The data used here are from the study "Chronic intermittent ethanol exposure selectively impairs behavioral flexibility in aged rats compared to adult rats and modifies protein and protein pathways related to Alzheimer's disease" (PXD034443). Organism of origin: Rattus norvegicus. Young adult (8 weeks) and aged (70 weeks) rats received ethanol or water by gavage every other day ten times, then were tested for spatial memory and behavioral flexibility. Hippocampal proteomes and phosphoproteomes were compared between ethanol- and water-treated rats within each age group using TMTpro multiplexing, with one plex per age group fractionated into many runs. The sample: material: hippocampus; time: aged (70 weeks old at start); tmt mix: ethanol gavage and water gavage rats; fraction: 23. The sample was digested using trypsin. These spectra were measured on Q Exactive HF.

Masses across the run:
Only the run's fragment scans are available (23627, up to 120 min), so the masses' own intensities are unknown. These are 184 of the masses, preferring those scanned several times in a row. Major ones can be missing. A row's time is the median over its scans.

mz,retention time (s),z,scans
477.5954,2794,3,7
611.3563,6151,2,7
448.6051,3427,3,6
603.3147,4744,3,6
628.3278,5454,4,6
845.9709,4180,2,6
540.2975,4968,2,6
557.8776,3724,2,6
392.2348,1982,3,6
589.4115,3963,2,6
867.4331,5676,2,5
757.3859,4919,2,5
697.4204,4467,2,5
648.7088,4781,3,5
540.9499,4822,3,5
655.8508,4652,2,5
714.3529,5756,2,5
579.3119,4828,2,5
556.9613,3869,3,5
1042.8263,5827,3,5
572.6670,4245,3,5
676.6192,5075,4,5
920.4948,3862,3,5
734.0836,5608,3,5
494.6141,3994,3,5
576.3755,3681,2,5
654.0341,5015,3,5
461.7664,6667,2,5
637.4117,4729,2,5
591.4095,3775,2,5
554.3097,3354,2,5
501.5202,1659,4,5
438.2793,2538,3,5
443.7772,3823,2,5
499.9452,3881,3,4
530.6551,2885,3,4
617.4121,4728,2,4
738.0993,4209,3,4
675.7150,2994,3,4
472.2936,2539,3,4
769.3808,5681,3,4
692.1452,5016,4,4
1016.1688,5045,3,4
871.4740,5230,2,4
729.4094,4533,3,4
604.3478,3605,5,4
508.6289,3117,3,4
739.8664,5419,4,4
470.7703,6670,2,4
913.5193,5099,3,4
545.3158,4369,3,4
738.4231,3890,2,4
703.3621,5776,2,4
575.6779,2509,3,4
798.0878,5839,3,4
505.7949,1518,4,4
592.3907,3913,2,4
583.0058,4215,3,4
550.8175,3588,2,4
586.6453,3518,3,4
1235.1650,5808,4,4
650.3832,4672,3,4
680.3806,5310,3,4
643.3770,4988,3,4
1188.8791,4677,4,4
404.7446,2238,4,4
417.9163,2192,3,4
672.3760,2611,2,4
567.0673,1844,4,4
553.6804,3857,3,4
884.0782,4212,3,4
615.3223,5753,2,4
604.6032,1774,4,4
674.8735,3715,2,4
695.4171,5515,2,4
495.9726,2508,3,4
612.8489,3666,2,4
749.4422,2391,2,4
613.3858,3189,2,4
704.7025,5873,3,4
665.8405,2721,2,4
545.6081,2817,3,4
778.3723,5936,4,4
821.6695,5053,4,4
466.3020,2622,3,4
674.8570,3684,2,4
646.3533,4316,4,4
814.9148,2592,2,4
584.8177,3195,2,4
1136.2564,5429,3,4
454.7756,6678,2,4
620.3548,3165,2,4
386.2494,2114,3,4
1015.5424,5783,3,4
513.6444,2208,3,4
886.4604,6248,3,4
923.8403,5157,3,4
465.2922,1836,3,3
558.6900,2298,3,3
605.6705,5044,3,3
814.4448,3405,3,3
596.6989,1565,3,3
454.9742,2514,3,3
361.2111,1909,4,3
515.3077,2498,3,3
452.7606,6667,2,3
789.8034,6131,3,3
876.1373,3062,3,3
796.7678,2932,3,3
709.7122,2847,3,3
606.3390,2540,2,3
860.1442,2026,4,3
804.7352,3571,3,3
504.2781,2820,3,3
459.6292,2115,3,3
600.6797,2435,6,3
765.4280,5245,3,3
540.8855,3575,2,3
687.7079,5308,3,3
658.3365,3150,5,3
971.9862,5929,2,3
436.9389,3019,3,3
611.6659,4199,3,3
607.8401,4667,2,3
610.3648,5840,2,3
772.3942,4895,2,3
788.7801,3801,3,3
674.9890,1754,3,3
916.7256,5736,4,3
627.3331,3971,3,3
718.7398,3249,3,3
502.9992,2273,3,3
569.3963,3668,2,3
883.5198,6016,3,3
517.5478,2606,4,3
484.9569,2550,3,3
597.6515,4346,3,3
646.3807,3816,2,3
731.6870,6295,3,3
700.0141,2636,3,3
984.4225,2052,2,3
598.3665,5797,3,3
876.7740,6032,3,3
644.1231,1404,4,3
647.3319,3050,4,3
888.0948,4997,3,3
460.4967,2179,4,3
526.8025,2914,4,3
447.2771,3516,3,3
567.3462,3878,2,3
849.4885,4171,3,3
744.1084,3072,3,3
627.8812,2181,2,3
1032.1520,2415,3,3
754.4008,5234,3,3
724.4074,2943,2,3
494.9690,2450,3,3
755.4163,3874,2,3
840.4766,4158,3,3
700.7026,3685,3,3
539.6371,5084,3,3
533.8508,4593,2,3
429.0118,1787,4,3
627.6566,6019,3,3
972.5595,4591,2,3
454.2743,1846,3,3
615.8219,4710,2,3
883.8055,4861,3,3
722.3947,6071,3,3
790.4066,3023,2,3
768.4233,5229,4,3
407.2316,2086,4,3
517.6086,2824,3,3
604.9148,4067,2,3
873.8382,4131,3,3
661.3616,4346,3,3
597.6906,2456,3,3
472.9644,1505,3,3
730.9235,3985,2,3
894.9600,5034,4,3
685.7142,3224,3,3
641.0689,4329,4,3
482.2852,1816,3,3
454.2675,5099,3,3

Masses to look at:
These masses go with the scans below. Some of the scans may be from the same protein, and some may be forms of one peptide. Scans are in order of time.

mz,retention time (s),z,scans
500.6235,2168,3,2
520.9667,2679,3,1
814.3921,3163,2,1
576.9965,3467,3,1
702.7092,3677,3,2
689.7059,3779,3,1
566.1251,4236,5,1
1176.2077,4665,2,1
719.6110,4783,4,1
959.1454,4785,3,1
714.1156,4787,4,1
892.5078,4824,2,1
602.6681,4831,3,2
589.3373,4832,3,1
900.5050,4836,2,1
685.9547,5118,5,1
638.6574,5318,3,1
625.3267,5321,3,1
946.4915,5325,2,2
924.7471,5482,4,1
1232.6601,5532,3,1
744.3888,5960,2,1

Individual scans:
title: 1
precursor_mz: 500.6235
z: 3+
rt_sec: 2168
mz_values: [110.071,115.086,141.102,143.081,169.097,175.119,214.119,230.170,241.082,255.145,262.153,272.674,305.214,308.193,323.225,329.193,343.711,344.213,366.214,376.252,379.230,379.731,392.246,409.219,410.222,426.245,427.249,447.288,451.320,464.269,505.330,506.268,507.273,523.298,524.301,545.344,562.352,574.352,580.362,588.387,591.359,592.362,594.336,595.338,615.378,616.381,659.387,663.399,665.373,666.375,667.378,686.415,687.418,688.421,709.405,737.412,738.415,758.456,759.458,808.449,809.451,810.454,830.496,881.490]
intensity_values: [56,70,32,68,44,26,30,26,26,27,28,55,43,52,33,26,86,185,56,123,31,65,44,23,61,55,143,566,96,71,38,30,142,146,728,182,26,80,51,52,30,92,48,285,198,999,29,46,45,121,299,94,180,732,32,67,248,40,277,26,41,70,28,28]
Peptide: [TMTpro]-SLSAQEEK[TMTpro]
Posterior probability: 90%
Lower-ranked matches: none
Protein: Spectrin alpha chain, non-erythrocytic 1 (Sptan1, P16086)
Marked peaks:
305.214	tag ion
392.246	b1
451.320	y1
505.330	b2
562.352	y2-H2O
574.352	b3-H2O
580.362	y2
592.362	b3
663.399	b4
709.405	y3

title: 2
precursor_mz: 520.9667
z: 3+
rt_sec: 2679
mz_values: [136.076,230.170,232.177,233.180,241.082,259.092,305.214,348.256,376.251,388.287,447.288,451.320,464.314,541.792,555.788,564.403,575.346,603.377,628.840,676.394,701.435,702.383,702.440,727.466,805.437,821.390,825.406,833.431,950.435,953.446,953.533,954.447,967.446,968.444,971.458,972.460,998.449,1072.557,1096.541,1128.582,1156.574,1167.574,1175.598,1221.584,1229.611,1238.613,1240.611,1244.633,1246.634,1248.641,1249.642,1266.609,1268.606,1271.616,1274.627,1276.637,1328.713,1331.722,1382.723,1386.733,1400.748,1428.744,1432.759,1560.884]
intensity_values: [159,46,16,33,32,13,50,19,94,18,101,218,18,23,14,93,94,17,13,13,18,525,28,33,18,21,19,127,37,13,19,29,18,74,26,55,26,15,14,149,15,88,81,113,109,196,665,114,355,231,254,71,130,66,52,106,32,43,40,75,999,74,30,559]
Peptide: [TMTpro]-AINVQEEK[TMTpro] with a sodium ion in place of a proton (+21.982 Da); the site is not settled
Posterior probability: 40%
Lower-ranked matches: [TMTpro]-AAQEEYIK[TMTpro] selected as M+1 [25%]
More than one sequence is compatible with the scan.
Protein: Spectrin alpha chain, non-erythrocytic 1 (Sptan1, P16086), if the peptide is right
Marked peaks under the best match:
305.214	tag ion
348.256	a1
376.251	b1
451.320	y1
603.377	b3
702.440	b4
1072.557	y6
1560.884	precursor

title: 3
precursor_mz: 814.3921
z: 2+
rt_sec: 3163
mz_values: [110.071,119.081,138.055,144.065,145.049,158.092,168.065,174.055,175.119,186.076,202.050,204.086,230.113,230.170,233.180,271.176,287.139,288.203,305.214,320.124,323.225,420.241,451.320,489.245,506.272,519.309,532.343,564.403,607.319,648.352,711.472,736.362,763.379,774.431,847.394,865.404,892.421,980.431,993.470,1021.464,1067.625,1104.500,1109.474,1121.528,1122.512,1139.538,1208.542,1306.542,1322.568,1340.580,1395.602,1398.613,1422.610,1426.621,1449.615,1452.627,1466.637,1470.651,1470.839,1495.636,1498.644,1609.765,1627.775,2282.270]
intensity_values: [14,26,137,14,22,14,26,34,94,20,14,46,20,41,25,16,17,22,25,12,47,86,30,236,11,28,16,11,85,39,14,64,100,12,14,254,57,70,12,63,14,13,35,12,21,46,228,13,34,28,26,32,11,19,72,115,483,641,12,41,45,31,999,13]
Peptide: [TMTpro]-DVEDEETW[Dioxidation]IR
Posterior probability: 90%
Lower-ranked matches: none
Protein: Spectrin alpha chain, non-erythrocytic 1 (Sptan1, P16086)
Marked peaks:
158.092	y1-NH3
175.119	y1
271.176	y2-NH3
288.203	y2
305.214	tag ion
420.241	b1
489.245	y3-NH3
506.272	y3
519.309	b2
607.319	y4
648.352	b3
736.362	y5
763.379	b4
847.394	y6-H2O
865.404	y6
892.421	b5
980.431	y7
993.470	a6
1021.464	b6
1104.500	b7-H2O
1109.474	y8
1122.512	b7
1208.542	y9
1322.568	b8-H2O
1340.580	b8
1627.775	precursor

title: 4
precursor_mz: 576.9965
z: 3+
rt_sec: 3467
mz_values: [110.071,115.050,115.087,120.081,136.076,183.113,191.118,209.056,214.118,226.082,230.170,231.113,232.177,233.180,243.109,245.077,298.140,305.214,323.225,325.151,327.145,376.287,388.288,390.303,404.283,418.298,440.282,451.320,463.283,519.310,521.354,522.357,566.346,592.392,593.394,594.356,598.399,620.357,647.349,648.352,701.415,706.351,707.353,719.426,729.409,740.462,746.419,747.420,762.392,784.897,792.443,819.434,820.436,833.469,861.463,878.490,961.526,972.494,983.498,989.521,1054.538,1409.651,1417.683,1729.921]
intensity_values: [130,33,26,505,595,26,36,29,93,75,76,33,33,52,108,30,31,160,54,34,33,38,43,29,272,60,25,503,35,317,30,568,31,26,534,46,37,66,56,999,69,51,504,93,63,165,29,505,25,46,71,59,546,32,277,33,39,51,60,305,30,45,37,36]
Peptide: [TMTpro]-VN[Deamidated]EVNQFAAK[TMTpro]
Posterior probability: 99%
Lower-ranked matches: none
Protein: Spectrin alpha chain, non-erythrocytic 1 (Sptan1, P16086)
Marked peaks:
120.081	immonium F
214.118	internal VN
243.109	internal NQ
245.077	internal N[Deamidated]E
305.214	tag ion
376.287	a1
404.283	b1
451.320	y1
519.310	b2
522.357	y2
593.394	y3
620.357	a3
648.352	b3
719.426	a4
729.409	b4-H2O
740.462	y4
747.420	b4
833.469	a5
861.463	b5
961.526	a6
972.494	b6-NH3
989.521	b6

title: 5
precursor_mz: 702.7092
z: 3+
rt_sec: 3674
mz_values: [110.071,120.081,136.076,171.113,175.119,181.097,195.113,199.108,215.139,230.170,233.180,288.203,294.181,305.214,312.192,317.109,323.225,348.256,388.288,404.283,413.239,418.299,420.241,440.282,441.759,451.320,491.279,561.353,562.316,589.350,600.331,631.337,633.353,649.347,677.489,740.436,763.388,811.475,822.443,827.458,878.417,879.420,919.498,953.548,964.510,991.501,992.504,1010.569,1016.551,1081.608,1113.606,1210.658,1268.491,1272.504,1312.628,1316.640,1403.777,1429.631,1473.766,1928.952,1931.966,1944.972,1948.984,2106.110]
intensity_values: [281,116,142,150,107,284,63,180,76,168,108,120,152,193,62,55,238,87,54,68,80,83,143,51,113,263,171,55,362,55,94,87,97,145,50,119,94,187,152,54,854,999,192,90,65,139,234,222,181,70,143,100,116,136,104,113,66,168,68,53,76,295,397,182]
Peptide: [TMTpro]-VNDVC[Carbamidomethyl]TNGQDLIK[TMTpro] with a sodium ion in place of a proton (+21.982 Da); the site is not settled
Posterior probability: 40%
Lower-ranked matches: none
Protein: Spectrin alpha chain, non-erythrocytic 1 (Sptan1, P16086), if the peptide is right
Marked peaks:
305.214	tag ion
404.283	b1
451.320	y1
633.353	b3
677.489	y3
1429.631	b10
1473.766	y10
2106.110	precursor

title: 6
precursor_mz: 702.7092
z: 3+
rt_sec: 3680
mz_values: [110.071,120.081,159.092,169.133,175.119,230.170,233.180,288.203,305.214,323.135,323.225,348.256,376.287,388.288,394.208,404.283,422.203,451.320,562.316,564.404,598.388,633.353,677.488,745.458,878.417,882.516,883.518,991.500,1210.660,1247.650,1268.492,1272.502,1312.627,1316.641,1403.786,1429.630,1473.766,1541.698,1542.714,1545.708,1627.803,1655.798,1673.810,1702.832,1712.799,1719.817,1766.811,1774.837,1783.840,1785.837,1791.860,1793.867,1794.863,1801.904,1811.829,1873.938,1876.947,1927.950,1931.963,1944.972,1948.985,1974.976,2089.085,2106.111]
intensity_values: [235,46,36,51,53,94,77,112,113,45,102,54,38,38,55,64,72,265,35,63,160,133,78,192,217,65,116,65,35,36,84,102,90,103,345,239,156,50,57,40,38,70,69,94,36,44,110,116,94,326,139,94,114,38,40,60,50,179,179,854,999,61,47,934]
Peptide: [TMTpro]-VNDVC[Carbamidomethyl]TNGQDLIK[TMTpro] with a sodium ion in place of a proton (+21.982 Da) (unlocalised)
Posterior probability: 40%
Lower-ranked matches: none
Protein: Spectrin alpha chain, non-erythrocytic 1 (Sptan1, P16086), if the peptide is right
Marked peaks:
305.214	tag ion
376.287	a1
404.283	b1
451.320	y1
564.404	y2
633.353	b3
677.488	y3
1429.630	b10
1473.766	y10
1542.714	b11
1627.803	a12
1655.798	b12
1702.832	y12
2106.111	precursor

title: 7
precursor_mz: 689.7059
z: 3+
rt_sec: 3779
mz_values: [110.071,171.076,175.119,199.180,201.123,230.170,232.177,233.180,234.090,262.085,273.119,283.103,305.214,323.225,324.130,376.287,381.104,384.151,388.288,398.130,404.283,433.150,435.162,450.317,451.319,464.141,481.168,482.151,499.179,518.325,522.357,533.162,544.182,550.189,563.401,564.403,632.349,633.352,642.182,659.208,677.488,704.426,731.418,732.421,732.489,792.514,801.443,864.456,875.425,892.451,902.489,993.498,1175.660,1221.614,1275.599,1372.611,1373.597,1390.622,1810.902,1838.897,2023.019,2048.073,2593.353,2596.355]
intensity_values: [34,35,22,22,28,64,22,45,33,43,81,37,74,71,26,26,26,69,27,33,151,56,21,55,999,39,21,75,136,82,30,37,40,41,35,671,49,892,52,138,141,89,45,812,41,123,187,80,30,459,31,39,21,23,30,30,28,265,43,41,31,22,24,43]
Peptide: [TMTpro]-VNDVC[Carbamidomethyl]TN[Ammonia-loss]GQDLIK[TMTpro]
Posterior probability: 50%
Lower-ranked matches: [TMTpro]-VNDVC[Carbamidomethyl]TNGQ[Ammonia-loss]DLIK[TMTpro] [25%]
Too few site-determining ions to place the modification firmly.
Protein: Spectrin alpha chain, non-erythrocytic 1 (Sptan1, P16086), if the peptide is right
Marked peaks under the best match:
234.090	internal C[Carbamidomethyl]T-CO
262.085	internal C[Carbamidomethyl]T
283.103	internal N[Ammonia-loss]GQ
305.214	tag ion
376.287	a1
384.151	internal TN[Ammonia-loss]GQ
398.130	internal N[Ammonia-loss]GQD
404.283	b1
451.319	y1
518.325	b2
564.403	y2
633.352	b3
677.488	y3
704.426	a4
732.421	b4
792.514	y4
864.456	a5
875.425	b5-NH3
892.451	b5
993.498	b6
1175.660	y8
1275.599	b9
1372.611	b10-H2O
1373.597	b10-NH3
1390.622	b10

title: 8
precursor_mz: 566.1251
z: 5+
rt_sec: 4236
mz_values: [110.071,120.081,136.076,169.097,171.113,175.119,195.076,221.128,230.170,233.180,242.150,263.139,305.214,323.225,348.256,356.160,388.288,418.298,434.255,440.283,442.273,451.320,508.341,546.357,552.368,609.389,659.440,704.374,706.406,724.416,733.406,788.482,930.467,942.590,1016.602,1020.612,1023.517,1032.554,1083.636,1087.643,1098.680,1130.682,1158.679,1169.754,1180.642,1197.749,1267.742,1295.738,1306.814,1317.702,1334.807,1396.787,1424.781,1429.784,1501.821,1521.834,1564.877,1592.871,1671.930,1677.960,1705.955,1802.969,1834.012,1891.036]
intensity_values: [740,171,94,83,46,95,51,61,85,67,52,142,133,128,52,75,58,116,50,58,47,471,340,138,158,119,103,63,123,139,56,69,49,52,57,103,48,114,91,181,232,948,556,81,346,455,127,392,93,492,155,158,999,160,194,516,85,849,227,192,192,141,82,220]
Peptide: [TMTpro]-RLEAELAAHEPAIQGVLDTGK[TMTpro]
Posterior probability: 98%
Lower-ranked matches: none
Protein: Spectrin alpha chain, non-erythrocytic 1 (Sptan1, P16086)
Marked peaks:
110.071	immonium H
169.097	internal PA
242.150	internal IQ
305.214	tag ion
451.320	y1
508.341	y2
609.389	y3
706.406	y4-H2O
724.416	y4
1016.602	b6
1087.643	b7
1130.682	a8
1158.679	b8
1267.742	a9
1295.738	b9
1396.787	a10
1424.781	b10
1521.834	b11
1564.877	a12
1592.871	b12
1677.960	a13
1705.955	b13
1834.012	b14
1891.036	b15

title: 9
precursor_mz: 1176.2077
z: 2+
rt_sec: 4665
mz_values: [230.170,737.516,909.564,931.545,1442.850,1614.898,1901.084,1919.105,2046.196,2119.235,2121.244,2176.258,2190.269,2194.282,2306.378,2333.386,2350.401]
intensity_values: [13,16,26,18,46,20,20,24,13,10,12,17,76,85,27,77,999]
Peptide: [TMTpro]-K[TMTpro]GDILTLLNSTNK[TMTpro] with a sodium ion in place of a proton (+21.982 Da); the site is not settled
Posterior probability: 40%
Lower-ranked matches: none
Protein: Spectrin alpha chain, non-erythrocytic 1 (Sptan1, P16086), if the peptide is right
Marked peaks:
737.516	b1
931.545	b3
1614.898	y12
1901.084	b12

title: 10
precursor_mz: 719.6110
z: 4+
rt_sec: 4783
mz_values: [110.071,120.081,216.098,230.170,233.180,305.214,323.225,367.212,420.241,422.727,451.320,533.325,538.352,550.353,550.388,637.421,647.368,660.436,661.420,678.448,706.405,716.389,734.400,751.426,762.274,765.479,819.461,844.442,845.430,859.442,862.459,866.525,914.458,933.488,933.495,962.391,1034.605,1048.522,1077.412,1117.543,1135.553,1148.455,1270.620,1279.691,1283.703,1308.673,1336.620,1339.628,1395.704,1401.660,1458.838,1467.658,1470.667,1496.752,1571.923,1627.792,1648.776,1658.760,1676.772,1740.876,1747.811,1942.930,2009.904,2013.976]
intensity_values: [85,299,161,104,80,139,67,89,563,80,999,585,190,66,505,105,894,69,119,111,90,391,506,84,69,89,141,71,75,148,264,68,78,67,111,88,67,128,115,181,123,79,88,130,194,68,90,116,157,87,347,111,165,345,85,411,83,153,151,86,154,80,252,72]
Peptide: not identified

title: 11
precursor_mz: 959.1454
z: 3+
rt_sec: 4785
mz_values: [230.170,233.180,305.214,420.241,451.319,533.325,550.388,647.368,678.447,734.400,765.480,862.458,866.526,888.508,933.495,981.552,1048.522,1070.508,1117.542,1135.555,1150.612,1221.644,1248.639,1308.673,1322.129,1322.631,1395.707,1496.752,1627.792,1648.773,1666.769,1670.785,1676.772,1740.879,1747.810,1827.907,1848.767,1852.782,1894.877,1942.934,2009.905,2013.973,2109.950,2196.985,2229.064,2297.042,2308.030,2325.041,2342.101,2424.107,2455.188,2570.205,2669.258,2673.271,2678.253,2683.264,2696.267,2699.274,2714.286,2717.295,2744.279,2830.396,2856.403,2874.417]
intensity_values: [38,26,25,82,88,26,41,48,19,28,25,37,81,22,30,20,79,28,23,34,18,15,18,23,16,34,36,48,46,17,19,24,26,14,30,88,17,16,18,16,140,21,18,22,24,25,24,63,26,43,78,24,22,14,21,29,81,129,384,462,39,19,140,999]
Peptide: unknown

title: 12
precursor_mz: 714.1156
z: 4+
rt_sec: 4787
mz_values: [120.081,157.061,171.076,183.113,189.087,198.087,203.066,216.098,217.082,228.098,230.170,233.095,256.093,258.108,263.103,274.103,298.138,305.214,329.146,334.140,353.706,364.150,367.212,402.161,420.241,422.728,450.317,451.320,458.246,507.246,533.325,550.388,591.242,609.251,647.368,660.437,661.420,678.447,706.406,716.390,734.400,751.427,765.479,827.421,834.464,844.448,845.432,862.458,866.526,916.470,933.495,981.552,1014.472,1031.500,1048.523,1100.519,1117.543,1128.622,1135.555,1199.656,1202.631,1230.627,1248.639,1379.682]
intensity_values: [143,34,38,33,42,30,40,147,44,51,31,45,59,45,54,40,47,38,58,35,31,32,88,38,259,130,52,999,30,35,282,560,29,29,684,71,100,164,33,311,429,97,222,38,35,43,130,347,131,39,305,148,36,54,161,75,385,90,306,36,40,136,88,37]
Peptide: [TMTpro]-DLNSQADSLMTSSAFDTSQVK[TMTpro]
Posterior probability: 99%
Lower-ranked matches: none
Protein: Spectrin alpha chain, non-erythrocytic 1 (Sptan1, P16086)
Marked peaks:
120.081	immonium F
171.076	internal TS-H2O
189.087	internal TS
198.087	internal SQ-H2O
203.066	internal DS
216.098	internal SQ
217.082	internal DT
233.095	internal MT
256.093	internal ADS-H2O
263.103	internal FD
274.103	internal ADS
305.214	tag ion
334.140	internal AFD
364.150	internal FDT
402.161	internal SQAD
420.241	b1
451.320	y1
533.325	b2
550.388	y2
647.368	b3
660.437	y3-H2O
661.420	y3-NH3
678.447	y3
706.406	a4
716.390	b4-H2O
734.400	b4
765.479	y4
834.464	a5
844.448	b5-H2O
845.432	b5-NH3
862.458	b5
866.526	y5
916.470	b6-NH3
933.495	b6
981.552	y6
1031.500	b7-NH3
1048.523	b7
1117.543	b8-H2O
1128.622	y7
1135.555	b8
1199.656	y8
1230.627	b9-H2O
1248.639	b9
1379.682	b10

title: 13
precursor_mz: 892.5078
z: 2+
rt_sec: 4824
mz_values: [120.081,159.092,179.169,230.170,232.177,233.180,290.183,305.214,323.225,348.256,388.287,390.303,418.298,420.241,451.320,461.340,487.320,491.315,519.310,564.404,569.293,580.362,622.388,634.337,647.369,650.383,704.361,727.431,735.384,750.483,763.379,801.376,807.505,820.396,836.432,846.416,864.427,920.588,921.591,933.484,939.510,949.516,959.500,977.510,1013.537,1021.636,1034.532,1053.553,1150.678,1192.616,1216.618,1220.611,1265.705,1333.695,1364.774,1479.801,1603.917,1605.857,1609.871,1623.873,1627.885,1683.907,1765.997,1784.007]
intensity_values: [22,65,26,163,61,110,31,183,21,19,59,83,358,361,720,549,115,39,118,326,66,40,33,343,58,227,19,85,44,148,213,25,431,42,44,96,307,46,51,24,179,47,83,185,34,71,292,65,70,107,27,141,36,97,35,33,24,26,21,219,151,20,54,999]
Peptide: [TMTpro]-DVDETIGWIK[TMTpro]
Posterior probability: 99%
Lower-ranked matches: none
Protein: Spectrin alpha chain, non-erythrocytic 1 (Sptan1, P16086)
Marked peaks:
159.092	immonium W
305.214	tag ion
420.241	b1
451.320	y1
491.315	a2
519.310	b2
564.404	y2
634.337	b3
735.384	a4
750.483	y3
763.379	b4
807.505	y4
836.432	a5
846.416	b5-H2O
864.427	b5
920.588	y5
921.591	y5 isotope
949.516	a6
959.500	b6-H2O
977.510	b6
1021.636	y6
1034.532	b7
1150.678	y7
1192.616	a8
1220.611	b8
1265.705	y8
1333.695	b9
1364.774	y9
1784.007	precursor

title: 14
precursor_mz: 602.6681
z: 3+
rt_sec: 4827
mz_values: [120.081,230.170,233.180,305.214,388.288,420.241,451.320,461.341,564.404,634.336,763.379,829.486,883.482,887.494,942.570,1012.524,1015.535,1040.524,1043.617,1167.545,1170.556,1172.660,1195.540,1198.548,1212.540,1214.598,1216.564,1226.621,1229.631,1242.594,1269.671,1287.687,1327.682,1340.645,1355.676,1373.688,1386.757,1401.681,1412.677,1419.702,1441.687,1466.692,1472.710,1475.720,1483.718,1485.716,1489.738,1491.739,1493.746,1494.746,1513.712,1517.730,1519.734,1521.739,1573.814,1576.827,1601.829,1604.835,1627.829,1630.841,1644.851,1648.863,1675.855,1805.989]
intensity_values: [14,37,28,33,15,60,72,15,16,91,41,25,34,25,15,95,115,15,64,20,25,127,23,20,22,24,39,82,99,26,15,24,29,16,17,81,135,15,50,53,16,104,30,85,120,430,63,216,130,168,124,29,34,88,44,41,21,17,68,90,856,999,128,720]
Peptide: no peptide assigned

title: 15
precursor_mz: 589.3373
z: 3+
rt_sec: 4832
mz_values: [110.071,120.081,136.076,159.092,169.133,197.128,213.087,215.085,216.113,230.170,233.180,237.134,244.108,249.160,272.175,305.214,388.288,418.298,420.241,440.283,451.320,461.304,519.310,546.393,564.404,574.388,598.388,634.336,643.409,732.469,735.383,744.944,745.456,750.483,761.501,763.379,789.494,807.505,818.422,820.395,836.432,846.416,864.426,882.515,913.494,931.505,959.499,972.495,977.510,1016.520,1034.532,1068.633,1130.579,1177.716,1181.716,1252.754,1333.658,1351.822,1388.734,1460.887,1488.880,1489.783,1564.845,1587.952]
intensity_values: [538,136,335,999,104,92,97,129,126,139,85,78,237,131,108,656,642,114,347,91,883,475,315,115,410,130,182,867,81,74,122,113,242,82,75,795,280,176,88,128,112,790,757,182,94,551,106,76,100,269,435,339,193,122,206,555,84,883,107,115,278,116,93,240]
Peptide: no reliable match

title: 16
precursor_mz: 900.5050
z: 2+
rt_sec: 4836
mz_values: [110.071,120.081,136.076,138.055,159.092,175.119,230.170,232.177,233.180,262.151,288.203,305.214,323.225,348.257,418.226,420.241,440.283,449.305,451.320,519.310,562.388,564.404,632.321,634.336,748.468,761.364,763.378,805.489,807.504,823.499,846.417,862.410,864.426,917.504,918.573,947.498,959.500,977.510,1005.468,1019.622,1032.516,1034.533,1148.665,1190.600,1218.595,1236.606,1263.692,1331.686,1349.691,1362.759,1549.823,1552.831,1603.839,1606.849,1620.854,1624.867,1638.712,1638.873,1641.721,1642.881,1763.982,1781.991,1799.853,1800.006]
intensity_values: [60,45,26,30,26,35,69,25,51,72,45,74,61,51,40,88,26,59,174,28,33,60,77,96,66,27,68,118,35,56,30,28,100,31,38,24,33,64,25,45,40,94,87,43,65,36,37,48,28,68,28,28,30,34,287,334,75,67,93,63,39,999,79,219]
Relative to scan 13, the neutral mass is about 15.99 Da heavier. The peaks in common include that scan's b2, b3, b4, b5, b6, b7, y1 and y2. Shifted by that mass: that scan's b8 to 1236.606, b9 to 1349.691, y4 to 823.499.
Peptide: [TMTpro]-DVDETIGW[Oxidation]IK[TMTpro]
Posterior probability: 90%
Lower-ranked matches: none
Protein: Spectrin alpha chain, non-erythrocytic 1 (Sptan1, P16086)
Marked peaks:
159.092	immonium W
305.214	tag ion
420.241	b1
451.320	y1
519.310	b2
564.404	y2
634.336	b3
748.468	y3-H2O
763.378	b4
805.489	y4-H2O
823.499	y4
846.417	b5-H2O
864.426	b5
959.500	b6-H2O
977.510	b6
1019.622	y6-H2O
1034.533	b7
1148.665	y7-H2O
1218.595	b8-H2O
1236.606	b8
1263.692	y8-H2O
1331.686	b9-H2O
1349.691	b9
1362.759	y9-H2O
1800.006	precursor

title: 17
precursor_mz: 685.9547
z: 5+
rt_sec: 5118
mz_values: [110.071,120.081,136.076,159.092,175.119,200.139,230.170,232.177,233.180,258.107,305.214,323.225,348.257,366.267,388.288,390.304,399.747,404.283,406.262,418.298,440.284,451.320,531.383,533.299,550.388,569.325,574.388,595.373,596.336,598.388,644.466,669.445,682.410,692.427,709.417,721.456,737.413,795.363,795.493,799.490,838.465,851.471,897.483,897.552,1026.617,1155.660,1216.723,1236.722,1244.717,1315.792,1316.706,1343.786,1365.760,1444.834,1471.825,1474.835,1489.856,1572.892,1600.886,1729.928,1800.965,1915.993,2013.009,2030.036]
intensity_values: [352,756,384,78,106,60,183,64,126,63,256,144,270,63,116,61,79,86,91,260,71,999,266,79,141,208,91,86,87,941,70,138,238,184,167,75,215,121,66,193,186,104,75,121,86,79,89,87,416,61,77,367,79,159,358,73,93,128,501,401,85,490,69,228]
Peptide: [TMTpro]-TYLLDGSC[Carbamidomethyl]MVEESGTLESQLEATK[TMTpro]R
Posterior probability: 90%
Lower-ranked matches: none
Protein: Spectrin alpha chain, non-erythrocytic 1 (Sptan1, P16086)
Marked peaks:
136.076	immonium Y
175.119	y1
305.214	tag ion
406.262	b1
569.325	b2
682.410	b3
795.493	b4
1236.722	y8
1365.760	y9

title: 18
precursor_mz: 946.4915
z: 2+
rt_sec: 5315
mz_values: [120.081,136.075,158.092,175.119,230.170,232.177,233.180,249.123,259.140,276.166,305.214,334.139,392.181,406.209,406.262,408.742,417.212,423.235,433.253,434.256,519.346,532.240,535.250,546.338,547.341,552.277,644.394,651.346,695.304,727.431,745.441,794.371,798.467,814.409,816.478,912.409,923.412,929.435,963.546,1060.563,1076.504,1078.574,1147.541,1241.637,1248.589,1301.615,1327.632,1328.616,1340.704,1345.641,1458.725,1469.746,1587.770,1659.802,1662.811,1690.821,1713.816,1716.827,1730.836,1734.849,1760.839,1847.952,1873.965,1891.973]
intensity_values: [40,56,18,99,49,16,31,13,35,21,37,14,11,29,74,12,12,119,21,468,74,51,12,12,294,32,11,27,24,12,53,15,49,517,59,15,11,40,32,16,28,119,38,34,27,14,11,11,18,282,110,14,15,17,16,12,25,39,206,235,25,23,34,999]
Peptide: [TMTpro]-ELPTAFDYVEFTR
Posterior probability: 99%
Lower-ranked matches: none
Protein: Spectrin alpha chain, non-erythrocytic 1 (Sptan1, P16086)
Marked peaks:
120.081	immonium F
136.075	immonium Y
158.092	y1-NH3
175.119	y1
249.123	internal FT
259.140	y2-NH3
276.166	y2
305.214	tag ion
334.139	internal AFD
392.181	internal YVE
406.209	y3-NH3
406.262	a1
417.212	internal PTAF
423.235	y3
434.256	b1
519.346	a2
532.240	internal PTAFD
535.250	y4-NH3
547.341	b2
552.277	y4
644.394	b3
651.346	y5
695.304	internal PTAFDY
727.431	b4-H2O
745.441	b4
798.467	b5-H2O
814.409	y6
816.478	b5
912.409	y7-NH3
929.435	y7
963.546	b6
1060.563	b7-H2O
1076.504	y8
1078.574	b7
1147.541	y9
1241.637	b8
1248.589	y10
1327.632	y11-H2O
1328.616	y11-NH3
1340.704	b9
1345.641	y11
1458.725	y12
1469.746	b10
1891.973	precursor

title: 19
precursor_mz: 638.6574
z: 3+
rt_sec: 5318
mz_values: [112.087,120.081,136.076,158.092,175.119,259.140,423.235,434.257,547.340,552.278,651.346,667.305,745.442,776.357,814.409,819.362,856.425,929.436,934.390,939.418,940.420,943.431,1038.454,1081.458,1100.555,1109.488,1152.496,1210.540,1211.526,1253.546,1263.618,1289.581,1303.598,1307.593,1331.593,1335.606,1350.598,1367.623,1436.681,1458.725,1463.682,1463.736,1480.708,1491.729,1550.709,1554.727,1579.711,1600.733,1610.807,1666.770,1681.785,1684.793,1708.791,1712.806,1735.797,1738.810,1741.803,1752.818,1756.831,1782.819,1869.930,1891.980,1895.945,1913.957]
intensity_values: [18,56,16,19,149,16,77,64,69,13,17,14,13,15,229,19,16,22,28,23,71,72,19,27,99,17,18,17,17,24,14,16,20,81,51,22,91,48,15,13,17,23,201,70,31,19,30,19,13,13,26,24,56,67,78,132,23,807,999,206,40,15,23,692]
Compared with scan 18, the neutral mass is about 21.98 Da heavier. Recurring here: that scan's b1, b2, b4, y1, y3, y4, y5 and y6. Shifted by that mass: that scan's b7 to 1100.555, b8 to 1263.618, b10 to 1491.729, y11 to 1367.623, y12 to 1480.708.
Peptide: [TMTpro]-ELPTAFDYVEFTR + a sodium ion in place of a proton (+21.982 Da) (site open)
Posterior probability: 90%
Lower-ranked matches: none
Protein: Spectrin alpha chain, non-erythrocytic 1 (Sptan1, P16086)
Marked peaks:
112.087	immonium R-NH3
120.081	immonium F
136.076	immonium Y
158.092	y1-NH3
175.119	y1
259.140	y2-NH3
423.235	y3
434.257	b1
547.340	b2
552.278	y4
651.346	y5
745.442	b4
814.409	y6
934.390	y7-NH3
1081.458	y8-NH3
1100.555	b7
1152.496	y9-NH3
1253.546	y10-NH3
1263.618	b8
1350.598	y11-NH3
1367.623	y11
1463.682	y12-NH3
1463.736	a10
1480.708	y12
1491.729	b10
1913.957	precursor

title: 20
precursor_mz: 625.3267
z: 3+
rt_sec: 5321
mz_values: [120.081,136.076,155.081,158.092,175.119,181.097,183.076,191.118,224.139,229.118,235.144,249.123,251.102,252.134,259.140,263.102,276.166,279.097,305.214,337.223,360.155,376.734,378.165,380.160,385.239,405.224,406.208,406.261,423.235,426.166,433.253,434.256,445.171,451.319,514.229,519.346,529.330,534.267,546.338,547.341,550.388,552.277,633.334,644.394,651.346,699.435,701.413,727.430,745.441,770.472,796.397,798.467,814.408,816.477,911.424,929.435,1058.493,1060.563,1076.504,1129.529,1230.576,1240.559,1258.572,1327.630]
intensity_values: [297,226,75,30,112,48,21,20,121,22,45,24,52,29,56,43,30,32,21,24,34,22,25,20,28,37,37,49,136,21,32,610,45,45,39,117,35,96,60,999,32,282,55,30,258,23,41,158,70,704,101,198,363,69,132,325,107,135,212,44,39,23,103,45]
Relative to scan 18, this peptide measures about 18.01 Da lighter. Recurring here: scan 18's b4, b5, y1, y2, y3, y4, y5 and y6. Shifted by that mass: scan 18's b7 to 1060.563, y7 to 911.424, y8 to 1058.493, y9 to 1129.529, y10 to 1230.576.
Peptide: [TMTpro]-ELPTAFD[Dehydrated]YVEFTR
Posterior probability: 85%
Lower-ranked matches: none
Protein: Spectrin alpha chain, non-erythrocytic 1 (Sptan1, P16086)
Marked peaks:
120.081	immonium F
136.076	immonium Y
158.092	y1-NH3
175.119	y1
229.118	internal VE
249.123	internal FT
259.140	y2-NH3
276.166	y2
305.214	tag ion
360.155	internal D[Dehydrated]YV
378.165	internal EFT
405.224	y3-H2O
406.208	y3-NH3
406.261	a1
423.235	y3
434.256	b1
514.229	internal PTAFD[Dehydrated]
519.346	a2
529.330	b2-H2O
534.267	y4-H2O
547.341	b2
552.277	y4
633.334	y5-H2O
644.394	b3
651.346	y5
727.430	b4-H2O
745.441	b4
796.397	y6-H2O
798.467	b5-H2O
814.408	y6
816.477	b5
911.424	y7
1058.493	y8
1060.563	b7
1129.529	y9
1230.576	y10
1327.630	y11

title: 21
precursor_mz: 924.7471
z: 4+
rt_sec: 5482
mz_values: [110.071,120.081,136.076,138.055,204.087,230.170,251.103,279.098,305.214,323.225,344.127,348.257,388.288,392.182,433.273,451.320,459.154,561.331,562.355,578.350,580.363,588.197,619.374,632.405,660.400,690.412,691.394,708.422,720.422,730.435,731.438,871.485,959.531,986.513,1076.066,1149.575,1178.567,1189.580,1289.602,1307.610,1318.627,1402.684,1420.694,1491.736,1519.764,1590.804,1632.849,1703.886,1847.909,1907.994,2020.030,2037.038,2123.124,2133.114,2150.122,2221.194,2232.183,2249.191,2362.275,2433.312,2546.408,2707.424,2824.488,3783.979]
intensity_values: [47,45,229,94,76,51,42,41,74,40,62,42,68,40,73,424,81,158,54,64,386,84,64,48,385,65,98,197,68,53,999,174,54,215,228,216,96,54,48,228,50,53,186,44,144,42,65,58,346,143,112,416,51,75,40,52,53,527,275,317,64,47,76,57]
Peptide: [TMTpro]-QQVAPMDDETGK[TMTpro]ELVLALYDYQEK[TMTpro]
Posterior probability: 99%
Lower-ranked matches: none
Protein: Spectrin alpha chain, non-erythrocytic 1 (Sptan1, P16086)
Marked peaks:
136.076	immonium Y
251.103	internal YD-CO
279.098	internal YD
305.214	tag ion
344.127	internal PMD
392.182	internal LYD
433.273	b1
451.320	y1
459.154	internal PMDD
561.331	b2
562.355	y2-H2O
580.363	y2
588.197	internal PMDDE
619.374	internal GK[TMTpro]E
632.405	a3
660.400	b3
690.412	y3-H2O
691.394	y3-NH3
708.422	y3
720.422	internal ETGK[TMTpro]
731.438	b4
871.485	y4
959.531	b6
986.513	y5
1076.066	b14^2
1149.575	y6
1189.580	b8
1318.627	b9
2020.030	b13-H2O
2133.114	b14-H2O
2232.183	b15-H2O

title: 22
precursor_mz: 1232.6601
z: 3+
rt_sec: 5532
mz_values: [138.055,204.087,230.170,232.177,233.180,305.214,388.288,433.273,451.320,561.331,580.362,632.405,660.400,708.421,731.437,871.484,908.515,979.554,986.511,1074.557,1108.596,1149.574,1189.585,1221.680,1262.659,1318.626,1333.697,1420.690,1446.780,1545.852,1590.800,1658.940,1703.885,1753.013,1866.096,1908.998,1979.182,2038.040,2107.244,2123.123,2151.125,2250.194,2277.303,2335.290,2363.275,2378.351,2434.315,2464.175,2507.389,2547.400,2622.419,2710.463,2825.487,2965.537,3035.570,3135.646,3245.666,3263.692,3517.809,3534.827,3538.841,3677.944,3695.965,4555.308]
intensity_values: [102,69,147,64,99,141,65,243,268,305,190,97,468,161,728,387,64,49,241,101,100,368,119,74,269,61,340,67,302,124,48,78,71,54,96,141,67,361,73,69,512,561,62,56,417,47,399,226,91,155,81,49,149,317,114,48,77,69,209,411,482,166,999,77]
Same neutral mass as scan 21, in a different charge state. The peaks in common include scan 21's b8, b9, y1, y2, y3, y4, y5 and y6.
Peptide: [TMTpro]-QQVAPMDDETGK[TMTpro]ELVLALYDYQEK[TMTpro]
Posterior probability: 99%
Lower-ranked matches: none
Protein: Spectrin alpha chain, non-erythrocytic 1 (Sptan1, P16086)
Marked peaks:
305.214	tag ion
433.273	b1
451.320	y1
561.331	b2
580.362	y2
632.405	a3
660.400	b3
708.421	y3
731.437	b4
871.484	y4
986.511	y5
1074.557	b7
1149.574	y6
1189.585	b8
1262.659	y7
1318.626	b9
1333.697	y8
1446.780	y9
1545.852	y10
1658.940	y11
1908.998	b12
2038.040	b13
2123.123	a14
2151.125	b14
2250.194	b15
2277.303	y14
2335.290	a16
2363.275	b16
2378.351	y15
2434.315	b17
2507.389	y16
2547.400	b18
2622.419	y17
2710.463	b19
2825.487	b20
2965.537	y20
3135.646	y22
3245.666	b23
3263.692	y23
3695.965	precursor

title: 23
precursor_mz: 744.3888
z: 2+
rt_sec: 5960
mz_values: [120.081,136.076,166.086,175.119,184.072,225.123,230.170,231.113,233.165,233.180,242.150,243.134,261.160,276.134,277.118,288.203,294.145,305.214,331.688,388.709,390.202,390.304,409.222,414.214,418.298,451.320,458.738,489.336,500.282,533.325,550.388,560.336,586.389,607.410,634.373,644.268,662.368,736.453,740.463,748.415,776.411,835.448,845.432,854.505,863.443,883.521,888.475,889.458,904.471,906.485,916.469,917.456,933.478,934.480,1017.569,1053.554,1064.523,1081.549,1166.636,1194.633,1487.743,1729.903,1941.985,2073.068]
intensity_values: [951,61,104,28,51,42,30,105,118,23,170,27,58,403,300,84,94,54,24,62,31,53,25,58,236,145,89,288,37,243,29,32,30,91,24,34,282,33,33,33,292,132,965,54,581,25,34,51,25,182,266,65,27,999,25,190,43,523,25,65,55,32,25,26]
Peptide: [TMTpro]-LDENSAFLQF
Posterior probability: 99%
Lower-ranked matches: none
Protein: Spectrin alpha chain, non-erythrocytic 1 (Sptan1, P16086)
Marked peaks:
120.081	immonium F
166.086	y1
233.165	internal FL-CO
242.150	internal LQ
261.160	internal FL
276.134	y2-H2O
277.118	y2-NH3
294.145	y2
305.214	tag ion
390.202	y3-NH3
390.304	a1
418.298	b1
533.325	b2
634.373	a3
662.368	b3
748.415	a4
776.411	b4
835.448	a5
845.432	b5-H2O
863.443	b5
906.485	a6
916.469	b6-H2O
917.456	b6-NH3
934.480	b6
1053.554	a7
1064.523	b7-NH3
1081.549	b7
1166.636	a8
1194.633	b8

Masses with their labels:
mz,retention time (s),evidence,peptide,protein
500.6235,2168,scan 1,[TMTpro]-SLSAQEEK[TMTpro],Sptan1
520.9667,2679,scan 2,"[TMTpro]-AINVQEEK[TMTpro], carrying a sodium ion in place of a proton (+21.982 Da) at an undetermined site (only a guess)","Sptan1, if the peptide is right"
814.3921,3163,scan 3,[TMTpro]-DVEDEETW[Dioxidation]IR,Sptan1
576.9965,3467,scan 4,[TMTpro]-VN[Deamidated]EVNQFAAK[TMTpro],Sptan1
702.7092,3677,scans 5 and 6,[TMTpro]-VNDVC[Carbamidomethyl]TNGQDLIK[TMTpro] with a sodium ion in place of a proton (+21.982 Da) (unlocalised) (only a guess),"Sptan1, if the peptide is right"
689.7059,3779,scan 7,[TMTpro]-VNDVC[Carbamidomethyl]TN[Ammonia-loss]GQDLIK[TMTpro] (uncertain),"Sptan1, if the peptide is right"
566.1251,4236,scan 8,[TMTpro]-RLEAELAAHEPAIQGVLDTGK[TMTpro],Sptan1
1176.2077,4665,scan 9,"[TMTpro]-K[TMTpro]GDILTLLNSTNK[TMTpro] and a sodium ion in place of a proton (+21.982 Da), position not fixed by the fragments (only a guess)","Sptan1, if the peptide is right"
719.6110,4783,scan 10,no label,-
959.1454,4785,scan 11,no label,-
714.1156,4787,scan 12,[TMTpro]-DLNSQADSLMTSSAFDTSQVK[TMTpro],Sptan1
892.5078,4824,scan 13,[TMTpro]-DVDETIGWIK[TMTpro],Sptan1
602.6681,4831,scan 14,no label,-
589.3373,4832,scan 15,no label,-
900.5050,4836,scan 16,[TMTpro]-DVDETIGW[Oxidation]IK[TMTpro],Sptan1
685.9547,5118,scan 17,[TMTpro]-TYLLDGSC[Carbamidomethyl]MVEESGTLESQLEATK[TMTpro]R,Sptan1
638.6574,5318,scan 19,[TMTpro]-ELPTAFDYVEFTR with a sodium ion in place of a proton (+21.982 Da); the site is not settled,Sptan1
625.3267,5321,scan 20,[TMTpro]-ELPTAFD[Dehydrated]YVEFTR,Sptan1
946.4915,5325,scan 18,[TMTpro]-ELPTAFDYVEFTR,Sptan1
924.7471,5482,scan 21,[TMTpro]-QQVAPMDDETGK[TMTpro]ELVLALYDYQEK[TMTpro],Sptan1
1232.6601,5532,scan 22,[TMTpro]-QQVAPMDDETGK[TMTpro]ELVLALYDYQEK[TMTpro],Sptan1
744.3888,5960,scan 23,[TMTpro]-LDENSAFLQF,Sptan1

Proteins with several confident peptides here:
- Scans 1, 3, 4, 8, 12, 13, 16, 17, 18, 19, 20, 21, 22 and 23: 10 peptides of Spectrin alpha chain, non-erythrocytic 1 (Sptan1, P16086). These scans cover residues 205-214, 263-272, 515-522, 792-801, 958-981, 1716-1736, 1808-1828, 1972-1981, 2226-2250 and 2455-2467 of its 2472 residues. Scans 2, 5, 6, 7 and 9 may belong here too.